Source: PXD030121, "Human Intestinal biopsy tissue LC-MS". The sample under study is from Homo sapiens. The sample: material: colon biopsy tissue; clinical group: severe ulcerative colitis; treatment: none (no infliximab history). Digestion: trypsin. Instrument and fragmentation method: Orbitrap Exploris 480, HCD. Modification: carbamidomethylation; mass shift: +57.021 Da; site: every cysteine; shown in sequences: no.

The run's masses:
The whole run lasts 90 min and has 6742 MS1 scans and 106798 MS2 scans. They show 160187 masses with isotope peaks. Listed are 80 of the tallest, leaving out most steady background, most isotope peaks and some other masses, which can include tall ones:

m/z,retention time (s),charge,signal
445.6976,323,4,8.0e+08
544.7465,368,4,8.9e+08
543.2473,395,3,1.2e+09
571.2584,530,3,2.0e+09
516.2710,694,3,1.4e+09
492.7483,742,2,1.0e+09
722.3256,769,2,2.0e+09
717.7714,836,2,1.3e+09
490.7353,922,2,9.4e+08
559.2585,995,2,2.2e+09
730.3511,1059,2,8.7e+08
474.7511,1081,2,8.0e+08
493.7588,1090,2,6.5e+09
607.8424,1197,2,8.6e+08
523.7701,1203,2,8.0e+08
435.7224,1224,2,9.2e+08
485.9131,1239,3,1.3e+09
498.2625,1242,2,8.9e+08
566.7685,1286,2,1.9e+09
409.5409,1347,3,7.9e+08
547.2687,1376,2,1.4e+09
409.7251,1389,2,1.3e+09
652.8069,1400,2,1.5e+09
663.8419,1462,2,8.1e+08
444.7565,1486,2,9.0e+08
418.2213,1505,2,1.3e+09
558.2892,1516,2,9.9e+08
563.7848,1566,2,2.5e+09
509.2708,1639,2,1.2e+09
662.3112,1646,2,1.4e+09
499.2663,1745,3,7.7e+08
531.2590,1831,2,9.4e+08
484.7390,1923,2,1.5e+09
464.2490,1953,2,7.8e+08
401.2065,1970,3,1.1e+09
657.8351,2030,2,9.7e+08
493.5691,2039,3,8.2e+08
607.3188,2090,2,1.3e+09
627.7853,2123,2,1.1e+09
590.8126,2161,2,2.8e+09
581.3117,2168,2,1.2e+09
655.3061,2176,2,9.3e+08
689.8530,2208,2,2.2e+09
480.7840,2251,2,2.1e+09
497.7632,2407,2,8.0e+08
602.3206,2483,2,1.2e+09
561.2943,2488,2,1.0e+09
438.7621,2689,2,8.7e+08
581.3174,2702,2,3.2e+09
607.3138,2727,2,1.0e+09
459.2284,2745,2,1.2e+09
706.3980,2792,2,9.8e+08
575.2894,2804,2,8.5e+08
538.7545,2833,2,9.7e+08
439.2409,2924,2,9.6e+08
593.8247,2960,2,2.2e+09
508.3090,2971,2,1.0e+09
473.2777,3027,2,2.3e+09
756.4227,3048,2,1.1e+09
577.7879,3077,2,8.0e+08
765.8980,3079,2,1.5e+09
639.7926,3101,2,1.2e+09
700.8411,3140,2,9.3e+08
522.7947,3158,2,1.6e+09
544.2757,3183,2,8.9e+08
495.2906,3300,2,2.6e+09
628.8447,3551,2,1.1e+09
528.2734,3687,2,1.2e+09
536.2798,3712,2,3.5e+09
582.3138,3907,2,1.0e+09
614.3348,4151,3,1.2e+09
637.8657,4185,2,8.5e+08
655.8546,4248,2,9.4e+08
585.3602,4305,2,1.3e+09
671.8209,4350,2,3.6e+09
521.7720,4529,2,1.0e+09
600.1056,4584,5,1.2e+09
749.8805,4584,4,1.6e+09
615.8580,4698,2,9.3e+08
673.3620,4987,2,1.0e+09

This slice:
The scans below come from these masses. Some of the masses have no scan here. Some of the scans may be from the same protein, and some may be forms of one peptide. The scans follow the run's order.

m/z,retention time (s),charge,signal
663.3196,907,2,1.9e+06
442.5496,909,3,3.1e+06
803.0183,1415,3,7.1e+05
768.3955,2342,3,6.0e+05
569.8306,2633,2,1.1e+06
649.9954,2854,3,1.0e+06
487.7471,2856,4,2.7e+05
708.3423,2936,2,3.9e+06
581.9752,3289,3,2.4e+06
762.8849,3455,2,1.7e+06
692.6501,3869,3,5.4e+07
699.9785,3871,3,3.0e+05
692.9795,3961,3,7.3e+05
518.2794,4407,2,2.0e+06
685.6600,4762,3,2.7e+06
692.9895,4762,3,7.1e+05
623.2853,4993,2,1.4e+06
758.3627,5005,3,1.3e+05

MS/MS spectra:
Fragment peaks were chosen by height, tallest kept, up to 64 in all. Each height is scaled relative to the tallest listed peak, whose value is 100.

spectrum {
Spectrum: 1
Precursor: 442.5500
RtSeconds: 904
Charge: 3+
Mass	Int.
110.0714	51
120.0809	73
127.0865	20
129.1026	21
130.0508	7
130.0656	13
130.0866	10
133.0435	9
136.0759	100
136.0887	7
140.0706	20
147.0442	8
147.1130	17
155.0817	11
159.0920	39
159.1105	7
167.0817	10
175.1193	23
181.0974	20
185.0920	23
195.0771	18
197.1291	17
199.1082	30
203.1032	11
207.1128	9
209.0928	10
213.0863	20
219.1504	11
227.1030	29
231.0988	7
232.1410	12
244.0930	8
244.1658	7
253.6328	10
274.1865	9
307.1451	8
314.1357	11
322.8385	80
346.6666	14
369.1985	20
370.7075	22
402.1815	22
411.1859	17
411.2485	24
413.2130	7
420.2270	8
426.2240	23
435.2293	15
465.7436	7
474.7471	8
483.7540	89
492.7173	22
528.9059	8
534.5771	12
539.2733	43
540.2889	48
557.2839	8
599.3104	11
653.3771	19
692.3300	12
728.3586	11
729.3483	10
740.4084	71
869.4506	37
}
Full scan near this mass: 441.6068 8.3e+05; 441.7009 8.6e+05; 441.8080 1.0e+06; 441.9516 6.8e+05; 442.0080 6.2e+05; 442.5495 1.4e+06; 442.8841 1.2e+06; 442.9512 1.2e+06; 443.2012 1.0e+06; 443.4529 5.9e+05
Best hit: ETEPESLEHVR (99%)
Peak assignments: [(110.0714, "imm H"), (175.1193, "y1"), (203.1032, "a2"), (213.0863, "b2-H2O"), (231.0988, "b2"), (274.1865, "y2"), (314.1357, "int PES"), (322.8385, "y8+++"), (370.7075, "y6++"), (411.2485, "y3"), (426.2240, "y7-H2O++"), (435.2293, "y7++"), (474.7471, "y8-H2O++"), (483.7540, "y8++"), (539.2733, "y9-H2O++"), (540.2889, "y4"), (653.3771, "y5"), (740.4084, "y6"), (869.4506, "y7")]

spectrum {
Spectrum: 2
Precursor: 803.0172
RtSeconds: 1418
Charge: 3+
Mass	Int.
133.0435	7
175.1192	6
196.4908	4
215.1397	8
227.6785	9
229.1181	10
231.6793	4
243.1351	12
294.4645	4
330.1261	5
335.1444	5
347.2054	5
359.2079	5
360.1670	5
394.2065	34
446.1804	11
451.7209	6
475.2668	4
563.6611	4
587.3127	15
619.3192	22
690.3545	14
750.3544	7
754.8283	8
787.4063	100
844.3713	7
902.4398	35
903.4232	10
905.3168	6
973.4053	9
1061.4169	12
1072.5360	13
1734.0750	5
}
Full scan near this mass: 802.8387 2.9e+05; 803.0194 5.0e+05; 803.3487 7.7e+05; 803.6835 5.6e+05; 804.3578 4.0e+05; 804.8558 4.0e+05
Best hit: VEAEESAGAEDSCGLDPAGSQTAR (90%)
Peak assignments: [(133.0435, "imm C(cam)"), (175.1192, "y1"), (229.1181, "b2"), (347.2054, "y3"), (394.2065, "y8++"), (451.7209, "y9++"), (475.2668, "y4"), (619.3192, "y6"), (690.3545, "y7"), (787.4063, "y8"), (844.3713, "b9"), (902.4398, "y9"), (973.4053, "b10"), (1072.5360, "y11")]

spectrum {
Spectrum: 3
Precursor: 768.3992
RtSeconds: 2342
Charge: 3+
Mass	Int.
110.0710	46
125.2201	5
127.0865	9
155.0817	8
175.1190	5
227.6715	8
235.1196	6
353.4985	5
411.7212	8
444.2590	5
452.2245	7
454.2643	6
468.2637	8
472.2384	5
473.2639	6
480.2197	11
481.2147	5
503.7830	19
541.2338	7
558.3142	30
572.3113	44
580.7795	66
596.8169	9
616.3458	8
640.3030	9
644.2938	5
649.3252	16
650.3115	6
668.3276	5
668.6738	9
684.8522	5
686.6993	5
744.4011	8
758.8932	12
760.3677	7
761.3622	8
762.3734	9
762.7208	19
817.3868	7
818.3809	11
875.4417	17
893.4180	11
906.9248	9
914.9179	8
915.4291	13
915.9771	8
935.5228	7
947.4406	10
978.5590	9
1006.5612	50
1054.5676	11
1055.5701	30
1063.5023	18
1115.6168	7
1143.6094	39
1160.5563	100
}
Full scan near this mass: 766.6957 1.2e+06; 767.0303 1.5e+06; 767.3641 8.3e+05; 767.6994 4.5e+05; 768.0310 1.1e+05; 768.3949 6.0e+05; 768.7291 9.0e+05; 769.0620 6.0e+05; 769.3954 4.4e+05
Best hit: RPLGHGFGLAHPGMMQELQAR (90%)
Peak assignments: [(110.0710, "imm H"), (127.0865, "int PG-CO"), (155.0817, "int PG"), (175.1190, "y1"), (235.1196, "int HP"), (411.7212, "b8++"), (468.2637, "b9++"), (503.7830, "b10++"), (572.3113, "b11++"), (580.7795, "y10++"), (616.3458, "y5"), (640.3030, "y11-H2O++"), (744.4011, "y6"), (761.3622, "y14-NH3++"), (762.7208, "precursor-NH3+++"), (875.4417, "y7"), (935.5228, "b9"), (978.5590, "a10"), (1006.5612, "b10"), (1063.5023, "y9"), (1115.6168, "a11"), (1143.6094, "b11"), (1160.5563, "y10")]

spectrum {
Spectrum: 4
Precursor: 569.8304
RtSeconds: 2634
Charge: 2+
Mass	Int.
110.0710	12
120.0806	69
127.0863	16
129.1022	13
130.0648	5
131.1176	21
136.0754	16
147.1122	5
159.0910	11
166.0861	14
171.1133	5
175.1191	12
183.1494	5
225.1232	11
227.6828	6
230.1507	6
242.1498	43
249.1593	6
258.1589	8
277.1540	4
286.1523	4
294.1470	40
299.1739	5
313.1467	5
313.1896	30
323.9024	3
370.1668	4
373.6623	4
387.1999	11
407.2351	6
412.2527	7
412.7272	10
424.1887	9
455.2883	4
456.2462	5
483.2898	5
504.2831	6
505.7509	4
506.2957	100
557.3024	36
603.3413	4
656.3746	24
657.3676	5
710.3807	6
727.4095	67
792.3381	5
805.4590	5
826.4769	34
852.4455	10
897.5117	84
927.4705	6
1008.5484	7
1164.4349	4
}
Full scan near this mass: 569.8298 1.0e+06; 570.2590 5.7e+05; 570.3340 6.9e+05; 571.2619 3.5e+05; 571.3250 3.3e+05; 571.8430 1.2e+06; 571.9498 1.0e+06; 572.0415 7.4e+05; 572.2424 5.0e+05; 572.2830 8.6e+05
Best hit: LQAVAVGLPDR (99%)
Peak assignments: [(171.1133, "int AV"), (175.1191, "y1"), (225.1232, "b2-NH3"), (242.1498, "b2"), (299.1739, "int QAV"), (313.1896, "b3"), (370.1668, "y3-NH3"), (387.1999, "y3"), (412.2527, "b4"), (483.2898, "b5"), (504.2831, "y10-H2O++"), (557.3024, "y5"), (656.3746, "y6"), (710.3807, "y7-NH3"), (727.4095, "y7"), (826.4769, "y8"), (897.5117, "y9"), (1008.5484, "y10-NH3")]

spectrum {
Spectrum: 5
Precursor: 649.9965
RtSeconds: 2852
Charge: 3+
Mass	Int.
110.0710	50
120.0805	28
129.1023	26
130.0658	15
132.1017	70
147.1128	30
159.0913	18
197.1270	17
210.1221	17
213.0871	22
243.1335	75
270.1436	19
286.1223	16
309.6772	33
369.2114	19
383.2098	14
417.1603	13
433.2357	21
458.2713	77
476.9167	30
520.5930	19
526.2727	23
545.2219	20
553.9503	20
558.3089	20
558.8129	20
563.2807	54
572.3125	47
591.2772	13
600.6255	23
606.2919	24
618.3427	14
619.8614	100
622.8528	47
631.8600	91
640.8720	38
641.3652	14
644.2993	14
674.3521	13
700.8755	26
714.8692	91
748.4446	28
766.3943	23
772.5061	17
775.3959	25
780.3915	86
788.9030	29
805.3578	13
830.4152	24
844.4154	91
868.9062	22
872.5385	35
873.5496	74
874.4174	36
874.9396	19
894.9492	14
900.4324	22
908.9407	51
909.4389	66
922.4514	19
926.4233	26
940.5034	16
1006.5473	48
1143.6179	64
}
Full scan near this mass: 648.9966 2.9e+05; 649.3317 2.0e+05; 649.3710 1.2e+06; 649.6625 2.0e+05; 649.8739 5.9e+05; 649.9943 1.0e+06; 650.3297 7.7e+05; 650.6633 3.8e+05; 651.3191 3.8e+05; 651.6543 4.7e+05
Relative to scan 3, the neutral mass is about 355.21 Da lighter. Shared peaks include scan 3's b11 and b11++. Moved by the same mass: that scan's y10 to 805.3578 (y7 here).
Best hit: RPLGHGFGLAHPGMMQEL (90%)
Peak assignments: [(110.0710, "imm H"), (120.0805, "imm F"), (132.1017, "y1"), (243.1335, "y2-H2O"), (286.1223, "int PGM"), (309.6772, "b6++"), (383.2098, "b7++"), (417.1603, "int PGMM"), (545.2219, "int PGMMQ"), (572.3125, "b11++"), (618.3427, "b6"), (714.8692, "b14++"), (780.3915, "b15++"), (805.3578, "y7"), (844.4154, "b16++"), (900.4324, "b17-NH3++"), (908.9407, "b17++"), (909.4389, "b17++ iso1"), (1143.6179, "b11")]

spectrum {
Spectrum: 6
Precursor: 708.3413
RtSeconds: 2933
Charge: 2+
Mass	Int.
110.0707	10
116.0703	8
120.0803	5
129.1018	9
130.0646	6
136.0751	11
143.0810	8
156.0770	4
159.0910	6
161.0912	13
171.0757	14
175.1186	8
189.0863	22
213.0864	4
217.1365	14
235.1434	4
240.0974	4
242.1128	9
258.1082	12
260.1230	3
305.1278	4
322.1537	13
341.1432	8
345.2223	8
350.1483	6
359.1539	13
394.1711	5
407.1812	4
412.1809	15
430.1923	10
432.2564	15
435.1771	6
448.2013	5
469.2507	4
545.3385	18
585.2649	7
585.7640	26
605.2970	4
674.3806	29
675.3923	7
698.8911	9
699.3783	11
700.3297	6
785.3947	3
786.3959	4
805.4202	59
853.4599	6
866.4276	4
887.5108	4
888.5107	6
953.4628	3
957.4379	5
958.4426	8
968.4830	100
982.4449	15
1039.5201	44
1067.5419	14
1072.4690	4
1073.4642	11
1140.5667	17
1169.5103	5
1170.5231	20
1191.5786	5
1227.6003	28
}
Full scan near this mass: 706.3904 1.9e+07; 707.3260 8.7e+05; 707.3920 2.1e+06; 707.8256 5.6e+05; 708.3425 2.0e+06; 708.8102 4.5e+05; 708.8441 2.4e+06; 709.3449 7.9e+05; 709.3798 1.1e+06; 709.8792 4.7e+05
Best hit: unidentified

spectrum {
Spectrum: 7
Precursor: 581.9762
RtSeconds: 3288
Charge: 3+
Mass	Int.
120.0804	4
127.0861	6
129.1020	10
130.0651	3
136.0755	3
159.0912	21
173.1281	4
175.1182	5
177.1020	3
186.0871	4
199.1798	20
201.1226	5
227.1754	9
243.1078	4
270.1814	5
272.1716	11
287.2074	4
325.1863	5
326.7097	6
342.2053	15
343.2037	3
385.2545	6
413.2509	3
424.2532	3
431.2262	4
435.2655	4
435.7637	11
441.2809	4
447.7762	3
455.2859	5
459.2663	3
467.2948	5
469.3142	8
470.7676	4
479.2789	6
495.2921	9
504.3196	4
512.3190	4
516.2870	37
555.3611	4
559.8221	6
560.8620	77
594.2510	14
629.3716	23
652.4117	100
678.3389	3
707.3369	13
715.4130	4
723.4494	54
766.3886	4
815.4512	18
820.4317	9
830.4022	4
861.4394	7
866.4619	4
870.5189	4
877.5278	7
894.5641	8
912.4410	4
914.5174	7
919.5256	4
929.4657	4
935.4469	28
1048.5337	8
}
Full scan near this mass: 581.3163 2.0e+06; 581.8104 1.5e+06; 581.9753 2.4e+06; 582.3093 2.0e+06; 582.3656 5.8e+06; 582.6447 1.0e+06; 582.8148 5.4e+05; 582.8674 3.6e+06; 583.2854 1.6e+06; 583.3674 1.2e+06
Best hit: TSTVNQAQVWIGGNLR (90%)
Peak assignments: [(159.0912, "imm W"), (175.1182, "y1"), (459.2663, "y4"), (516.2870, "y5"), (629.3716, "y6"), (815.4512, "y7"), (830.4022, "b8"), (912.4410, "b9-NH3"), (914.5174, "y8"), (929.4657, "b9")]

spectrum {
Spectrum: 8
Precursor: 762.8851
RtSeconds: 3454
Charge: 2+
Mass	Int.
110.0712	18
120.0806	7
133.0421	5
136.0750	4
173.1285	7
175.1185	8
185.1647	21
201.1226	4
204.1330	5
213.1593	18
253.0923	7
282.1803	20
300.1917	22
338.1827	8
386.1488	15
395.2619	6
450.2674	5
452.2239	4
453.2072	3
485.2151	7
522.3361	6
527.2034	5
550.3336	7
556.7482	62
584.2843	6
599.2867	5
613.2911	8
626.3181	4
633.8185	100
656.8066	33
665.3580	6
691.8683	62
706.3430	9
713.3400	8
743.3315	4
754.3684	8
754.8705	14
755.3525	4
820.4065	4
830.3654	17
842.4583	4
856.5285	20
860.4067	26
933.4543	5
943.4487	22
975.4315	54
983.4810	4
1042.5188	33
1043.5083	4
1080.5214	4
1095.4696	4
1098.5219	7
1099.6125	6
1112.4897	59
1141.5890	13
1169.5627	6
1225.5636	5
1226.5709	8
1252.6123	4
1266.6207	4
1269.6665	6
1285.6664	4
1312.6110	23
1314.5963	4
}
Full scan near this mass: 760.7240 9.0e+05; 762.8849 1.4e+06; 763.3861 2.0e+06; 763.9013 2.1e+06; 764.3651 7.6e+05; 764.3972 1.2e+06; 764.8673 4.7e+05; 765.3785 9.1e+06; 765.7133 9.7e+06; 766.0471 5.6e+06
Best hit: LVSIHDFNFNYR (99%)
Peak assignments: [(110.0712, "imm H"), (120.0806, "imm F"), (136.0750, "imm Y"), (173.1285, "int SI-CO"), (175.1185, "y1"), (185.1647, "a2"), (201.1226, "int SI"), (213.1593, "b2"), (253.0923, "int HD"), (282.1803, "b3-H2O"), (300.1917, "b3"), (338.1827, "y2"), (395.2619, "b4-H2O"), (452.2239, "y3"), (453.2072, "int SIHD"), (522.3361, "a5"), (550.3336, "b5"), (556.7482, "y8++"), (599.2867, "y4"), (613.2911, "y9++"), (656.8066, "y10++"), (665.3580, "b6"), (706.3430, "y11++"), (713.3400, "y5"), (754.3684, "precursor-NH3++"), (860.4067, "y6"), (975.4315, "y7"), (1095.4696, "y8-NH3"), (1112.4897, "y8"), (1169.5627, "b10-H2O"), (1225.5636, "y9"), (1312.6110, "y10")]

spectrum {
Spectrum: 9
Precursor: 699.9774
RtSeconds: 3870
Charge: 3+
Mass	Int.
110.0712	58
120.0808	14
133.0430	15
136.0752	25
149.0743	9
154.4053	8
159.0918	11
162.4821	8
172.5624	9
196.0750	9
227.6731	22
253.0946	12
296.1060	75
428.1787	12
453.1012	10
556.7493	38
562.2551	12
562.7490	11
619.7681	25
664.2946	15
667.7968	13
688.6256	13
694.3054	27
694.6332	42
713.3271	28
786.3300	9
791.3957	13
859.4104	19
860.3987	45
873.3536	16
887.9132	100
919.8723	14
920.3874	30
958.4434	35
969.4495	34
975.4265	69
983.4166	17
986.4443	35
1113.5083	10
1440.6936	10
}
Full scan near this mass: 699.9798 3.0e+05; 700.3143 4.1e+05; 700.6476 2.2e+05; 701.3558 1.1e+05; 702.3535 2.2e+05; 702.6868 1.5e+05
Best hit: unidentified

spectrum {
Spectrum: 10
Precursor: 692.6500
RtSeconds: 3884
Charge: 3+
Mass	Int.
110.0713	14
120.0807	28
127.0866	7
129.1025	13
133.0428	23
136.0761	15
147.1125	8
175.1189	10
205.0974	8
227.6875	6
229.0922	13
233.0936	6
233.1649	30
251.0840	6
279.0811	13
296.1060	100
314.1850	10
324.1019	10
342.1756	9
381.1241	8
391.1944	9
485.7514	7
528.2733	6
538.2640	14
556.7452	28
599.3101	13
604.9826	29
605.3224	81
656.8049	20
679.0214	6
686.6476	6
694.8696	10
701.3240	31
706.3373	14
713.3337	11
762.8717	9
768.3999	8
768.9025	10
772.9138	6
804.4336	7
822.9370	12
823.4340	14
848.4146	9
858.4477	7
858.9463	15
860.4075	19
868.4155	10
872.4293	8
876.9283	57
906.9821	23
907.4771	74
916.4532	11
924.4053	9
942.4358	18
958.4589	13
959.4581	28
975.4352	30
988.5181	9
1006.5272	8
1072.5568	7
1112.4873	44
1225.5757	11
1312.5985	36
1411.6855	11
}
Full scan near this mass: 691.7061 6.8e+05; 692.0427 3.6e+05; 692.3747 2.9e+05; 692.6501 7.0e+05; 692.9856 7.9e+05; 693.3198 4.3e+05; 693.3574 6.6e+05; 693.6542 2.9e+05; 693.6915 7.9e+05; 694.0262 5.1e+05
Compared with scan 8, this peptide measures about 551.17 Da heavier. The peaks in common include scan 8's y6, y7, y8, y8++, y9, y10, y10++ and y11++.
Best hit: CYGGNLVSIHDFNFNYR (99%)
Peak assignments: [(110.0713, "imm H"), (120.0807, "imm F"), (133.0428, "a1"), (136.0761, "imm Y"), (175.1189, "y1"), (229.0922, "int GGN"), (296.1060, "a2"), (324.1019, "b2"), (342.1756, "int GGNL"), (381.1241, "b3"), (556.7452, "y8++"), (656.8049, "y10++"), (686.6476, "precursor-H2O+++"), (706.3373, "y11++"), (713.3337, "y5"), (762.8717, "y12++"), (848.4146, "y14++"), (860.4075, "y6"), (868.4155, "y15-NH3++"), (876.9283, "y15++"), (958.4589, "y16++"), (975.4352, "y7"), (1112.4873, "y8"), (1225.5757, "y9"), (1312.5985, "y10"), (1411.6855, "y11")]

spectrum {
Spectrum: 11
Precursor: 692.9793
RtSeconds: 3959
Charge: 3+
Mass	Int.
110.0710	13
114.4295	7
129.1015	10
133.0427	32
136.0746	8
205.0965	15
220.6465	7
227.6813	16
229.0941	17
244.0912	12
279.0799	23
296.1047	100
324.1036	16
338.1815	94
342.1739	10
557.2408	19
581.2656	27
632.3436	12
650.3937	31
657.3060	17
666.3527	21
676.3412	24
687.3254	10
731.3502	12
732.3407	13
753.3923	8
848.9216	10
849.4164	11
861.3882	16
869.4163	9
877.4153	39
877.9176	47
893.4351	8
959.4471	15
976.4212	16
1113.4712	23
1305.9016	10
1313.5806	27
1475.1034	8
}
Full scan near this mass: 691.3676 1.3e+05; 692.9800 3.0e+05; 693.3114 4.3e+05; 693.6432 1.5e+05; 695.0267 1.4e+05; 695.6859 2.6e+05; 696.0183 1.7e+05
Compared with scan 10, this peptide measures about 0.99 Da heavier. Recurring here: that scan's b2. Moved by the same mass, divided by the ion's charge: scan 10's y6 to 861.3882, y7 to 976.4212, y8 to 1113.4712, y8++ to 557.2408, y10 to 1313.5806.
Best hit: CYGGNLVSIHDFNFN[Deamidated]YR (85%) or another sequence or form (15%)
Peak assignments: [(110.0710, "imm H"), (133.0427, "a1"), (136.0746, "imm Y"), (229.0941, "int GGN"), (296.1047, "a2"), (324.1036, "b2"), (338.1815, "y2"), (342.1739, "int GGNL"), (557.2408, "y8++"), (657.3060, "y10++"), (848.9216, "y14++"), (849.4164, "y14++ iso1"), (861.3882, "y6"), (877.4153, "y15++"), (877.9176, "y15++ iso1"), (976.4212, "y7"), (1113.4712, "y8"), (1313.5806, "y10")]

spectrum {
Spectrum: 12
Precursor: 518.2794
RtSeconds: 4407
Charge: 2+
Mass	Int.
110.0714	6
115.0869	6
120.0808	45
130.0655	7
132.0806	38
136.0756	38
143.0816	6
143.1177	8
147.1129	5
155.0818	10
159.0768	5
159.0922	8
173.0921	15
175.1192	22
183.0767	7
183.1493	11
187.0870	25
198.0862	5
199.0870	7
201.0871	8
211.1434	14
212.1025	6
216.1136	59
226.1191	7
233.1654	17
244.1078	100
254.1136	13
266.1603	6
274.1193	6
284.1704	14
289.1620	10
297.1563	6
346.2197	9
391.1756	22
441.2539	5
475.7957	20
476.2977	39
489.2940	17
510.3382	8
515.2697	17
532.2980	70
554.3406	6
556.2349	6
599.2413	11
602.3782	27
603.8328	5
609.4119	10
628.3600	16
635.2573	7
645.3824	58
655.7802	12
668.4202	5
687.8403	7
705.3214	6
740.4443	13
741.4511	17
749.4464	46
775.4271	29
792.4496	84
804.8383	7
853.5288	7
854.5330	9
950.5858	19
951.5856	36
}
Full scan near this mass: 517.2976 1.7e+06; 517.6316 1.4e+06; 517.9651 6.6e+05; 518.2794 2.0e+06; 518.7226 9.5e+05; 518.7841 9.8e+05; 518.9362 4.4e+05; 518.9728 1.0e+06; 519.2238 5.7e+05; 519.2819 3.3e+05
Best hit: GWFLWK[Carbamyl]R (90%)
Peak assignments: [(120.0808, "imm F"), (159.0922, "imm W"), (175.1192, "y1"), (216.1136, "a2"), (244.1078, "b2"), (346.2197, "y2"), (391.1756, "b3"), (515.2697, "y3-NH3"), (532.2980, "y3"), (628.3600, "y4-NH3"), (645.3824, "y4"), (775.4271, "y5-NH3"), (792.4496, "y5")]

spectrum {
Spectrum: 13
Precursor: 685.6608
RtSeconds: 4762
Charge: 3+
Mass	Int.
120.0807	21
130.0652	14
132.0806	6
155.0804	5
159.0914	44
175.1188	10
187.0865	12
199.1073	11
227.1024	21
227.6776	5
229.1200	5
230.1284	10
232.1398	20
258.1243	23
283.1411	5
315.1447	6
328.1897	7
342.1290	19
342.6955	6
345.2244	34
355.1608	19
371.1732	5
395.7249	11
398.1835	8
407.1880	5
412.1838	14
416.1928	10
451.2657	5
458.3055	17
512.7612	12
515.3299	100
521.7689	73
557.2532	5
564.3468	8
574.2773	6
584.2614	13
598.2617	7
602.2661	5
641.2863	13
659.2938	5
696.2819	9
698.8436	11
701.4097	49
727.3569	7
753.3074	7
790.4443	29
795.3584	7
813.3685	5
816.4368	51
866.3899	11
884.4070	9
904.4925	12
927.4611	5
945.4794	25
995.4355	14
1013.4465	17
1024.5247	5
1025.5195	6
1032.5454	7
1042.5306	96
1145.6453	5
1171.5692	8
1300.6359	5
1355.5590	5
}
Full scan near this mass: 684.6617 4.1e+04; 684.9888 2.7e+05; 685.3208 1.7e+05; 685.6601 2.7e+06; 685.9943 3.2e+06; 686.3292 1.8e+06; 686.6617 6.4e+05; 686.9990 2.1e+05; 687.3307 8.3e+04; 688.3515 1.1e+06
Best hit: AWGTWGPGAEPEDWGILGR (99%)
Peak assignments: [(155.0804, "int GP"), (159.0914, "imm W"), (175.1188, "y1"), (199.1073, "int EP-CO"), (227.1024, "int EP"), (230.1284, "a2"), (232.1398, "y2"), (258.1243, "b2"), (283.1411, "int GPGA"), (315.1447, "b3"), (342.1290, "int PED"), (342.6955, "y6-NH3++"), (345.2244, "y3"), (355.1608, "int PGAE"), (398.1835, "b4-H2O"), (416.1928, "b4"), (458.3055, "y4"), (512.7612, "y9-H2O++"), (515.3299, "y5"), (521.7689, "y9++"), (574.2773, "a5"), (584.2614, "b5-H2O"), (602.2661, "b5"), (641.2863, "b6-H2O"), (659.2938, "b6"), (698.8436, "y13++"), (701.4097, "y6"), (727.3569, "y14++"), (795.3584, "b8-H2O"), (813.3685, "b8"), (816.4368, "y7"), (866.3899, "b9-H2O"), (884.4070, "b9"), (927.4611, "y8-H2O"), (945.4794, "y8"), (995.4355, "b10-H2O"), (1013.4465, "b10"), (1024.5247, "y9-H2O"), (1025.5195, "y9-H2O iso1"), (1042.5306, "y9"), (1171.5692, "y10")]
Likely interfering peptide: LDVATDNFFQNPELYIR (3+), giving b2 229.1200, y3 451.2657, y4 564.3468, y6 790.4443, y7 904.4925, y8 1032.5454

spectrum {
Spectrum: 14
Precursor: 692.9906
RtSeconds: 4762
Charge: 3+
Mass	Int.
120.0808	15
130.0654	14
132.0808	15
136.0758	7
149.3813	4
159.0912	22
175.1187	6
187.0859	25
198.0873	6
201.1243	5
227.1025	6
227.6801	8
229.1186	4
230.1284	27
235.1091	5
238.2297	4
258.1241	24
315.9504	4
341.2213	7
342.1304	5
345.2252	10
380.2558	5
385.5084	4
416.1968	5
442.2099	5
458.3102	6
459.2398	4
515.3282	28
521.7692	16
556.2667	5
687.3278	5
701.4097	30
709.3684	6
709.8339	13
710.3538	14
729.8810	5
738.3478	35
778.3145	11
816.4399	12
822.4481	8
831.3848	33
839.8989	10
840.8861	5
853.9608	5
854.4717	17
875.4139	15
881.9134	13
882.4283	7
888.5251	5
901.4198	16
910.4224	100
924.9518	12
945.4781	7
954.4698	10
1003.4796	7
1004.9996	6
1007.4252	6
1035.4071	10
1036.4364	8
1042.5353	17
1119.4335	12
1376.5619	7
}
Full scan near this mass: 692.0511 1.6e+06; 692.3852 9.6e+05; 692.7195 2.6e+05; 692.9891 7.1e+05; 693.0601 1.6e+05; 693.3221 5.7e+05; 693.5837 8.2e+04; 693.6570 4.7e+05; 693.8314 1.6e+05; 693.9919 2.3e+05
Compared with scan 13, the neutral mass is about 21.99 Da heavier. Recurring here: that scan's y3, y4, y5, y6, y7, y8, y9 and y9++. Moved by the same mass, divided by the ion's charge: that scan's y13++ to 709.8339, y14++ to 738.3478.
Best hit: AWGTWGPGAEPEDWGILGR with a sodium ion in place of a proton (+21.982 Da) (unlocalised) (90%)
Peak assignments: [(159.0912, "imm W"), (175.1187, "y1"), (227.1025, "int PE"), (230.1284, "a2"), (258.1241, "b2"), (341.2213, "int GILG"), (342.1304, "int PED"), (345.2252, "y3"), (416.1968, "b4"), (442.2099, "int TWGP"), (458.3102, "y4"), (515.3282, "y5"), (521.7692, "y9++"), (701.4097, "y6"), (709.8339, "y13++"), (738.3478, "y14++"), (816.4399, "y7"), (831.3848, "y15++"), (881.9134, "y16++"), (901.4198, "y17-H2O++"), (910.4224, "y17++"), (945.4781, "y8"), (1042.5353, "y9"), (1376.5619, "b13")]

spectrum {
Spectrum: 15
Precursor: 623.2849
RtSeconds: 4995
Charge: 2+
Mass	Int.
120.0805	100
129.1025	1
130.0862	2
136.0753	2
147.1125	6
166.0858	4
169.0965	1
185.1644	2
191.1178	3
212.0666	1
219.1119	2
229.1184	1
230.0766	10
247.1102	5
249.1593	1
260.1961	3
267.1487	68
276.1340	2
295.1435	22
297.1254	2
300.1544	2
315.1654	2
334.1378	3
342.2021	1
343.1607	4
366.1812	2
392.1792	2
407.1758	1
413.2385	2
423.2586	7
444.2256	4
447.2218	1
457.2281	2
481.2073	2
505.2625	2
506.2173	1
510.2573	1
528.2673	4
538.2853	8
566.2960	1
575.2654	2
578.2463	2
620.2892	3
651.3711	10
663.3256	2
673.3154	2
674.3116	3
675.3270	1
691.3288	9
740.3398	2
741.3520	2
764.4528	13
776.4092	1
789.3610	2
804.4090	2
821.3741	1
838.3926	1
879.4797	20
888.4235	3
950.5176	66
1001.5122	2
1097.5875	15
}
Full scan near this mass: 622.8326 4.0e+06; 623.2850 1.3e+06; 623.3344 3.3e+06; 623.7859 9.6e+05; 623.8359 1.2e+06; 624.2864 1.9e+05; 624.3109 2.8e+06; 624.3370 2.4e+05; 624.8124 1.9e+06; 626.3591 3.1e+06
Best hit: DNIYPAFQMF (90%)
Peak assignments: [(120.0805, "imm F"), (136.0753, "imm Y"), (166.0858, "y1"), (212.0666, "b2-H2O"), (230.0766, "b2"), (297.1254, "y2"), (315.1654, "a3"), (343.1607, "b3"), (407.1758, "y3-H2O"), (444.2256, "int PAFQ"), (506.2173, "b4"), (575.2654, "int PAFQM"), (674.3116, "b6"), (740.3398, "y6"), (821.3741, "b7")]

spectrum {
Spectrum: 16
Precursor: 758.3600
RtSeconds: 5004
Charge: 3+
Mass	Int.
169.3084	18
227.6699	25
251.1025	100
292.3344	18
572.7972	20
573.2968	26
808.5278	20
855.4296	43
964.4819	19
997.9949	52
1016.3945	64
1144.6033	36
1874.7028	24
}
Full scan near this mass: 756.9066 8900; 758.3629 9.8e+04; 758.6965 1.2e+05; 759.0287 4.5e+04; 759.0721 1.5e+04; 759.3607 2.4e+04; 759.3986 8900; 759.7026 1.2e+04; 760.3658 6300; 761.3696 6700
Best hit: DYGDLPFADIPNDSPFQIVK plus a sodium ion in place of a proton (+21.982 Da), site not determined (40%) or another sequence or form (60%)
Peak assignments: [(251.1025, "a2"), (572.7972, "y10++"), (573.2968, "y10++ iso1"), (855.4296, "y15++"), (997.9949, "y18++"), (1016.3945, "b9"), (1144.6033, "y10")]

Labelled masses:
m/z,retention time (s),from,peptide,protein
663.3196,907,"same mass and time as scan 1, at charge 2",ETEPESLEHVR,APOBR
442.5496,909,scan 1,ETEPESLEHVR,APOBR
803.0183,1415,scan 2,VEAEESAGAEDSCGLDPAGSQTAR,APOBR
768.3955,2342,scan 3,RPLGHGFGLAHPGMMQELQAR,APOBR
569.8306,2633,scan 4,LQAVAVGLPDR,APOBR
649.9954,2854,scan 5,RPLGHGFGLAHPGMMQEL,APOBR
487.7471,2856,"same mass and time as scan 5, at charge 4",RPLGHGFGLAHPGMMQEL,APOBR
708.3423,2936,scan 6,unlabelled,-
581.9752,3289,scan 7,TSTVNQAQVWIGGNLR,PRG3
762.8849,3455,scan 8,LVSIHDFNFNYR,PRG3
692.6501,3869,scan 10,CYGGNLVSIHDFNFNYR,PRG3
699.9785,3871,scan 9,unlabelled,-
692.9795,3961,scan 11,CYGGNLVSIHDFNFN[Deamidated]YR,PRG3
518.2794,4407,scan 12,GWFLWK[Carbamyl]R,PRG3
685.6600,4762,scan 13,AWGTWGPGAEPEDWGILGR,APOBR
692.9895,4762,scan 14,"AWGTWGPGAEPEDWGILGR plus a sodium ion in place of a proton (+21.982 Da), site not determined",APOBR
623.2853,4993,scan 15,DNIYPAFQMF,SLC12A2
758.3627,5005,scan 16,DYGDLPFADIPNDSPFQIVK with a sodium ion in place of a proton (+21.982 Da); the site is not settled (only a guess),"ARG1, if the peptide is right"

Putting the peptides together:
- Scans 1, 2, 3, 4, 5, 13 and 14: 6 peptides of Apolipoprotein B receptor (APOBR, Q0VD83). These scans cover residues 262-280, 742-752, 841-864, 934-944 and 1070-1090 of its 1097 residues.
- Scans 7, 8, 10, 11 and 12: 4 peptides of Proteoglycan 3 (PRG3, Q9Y2Y8). These scans cover residues 131-147 and 152-174 of its 225 residues.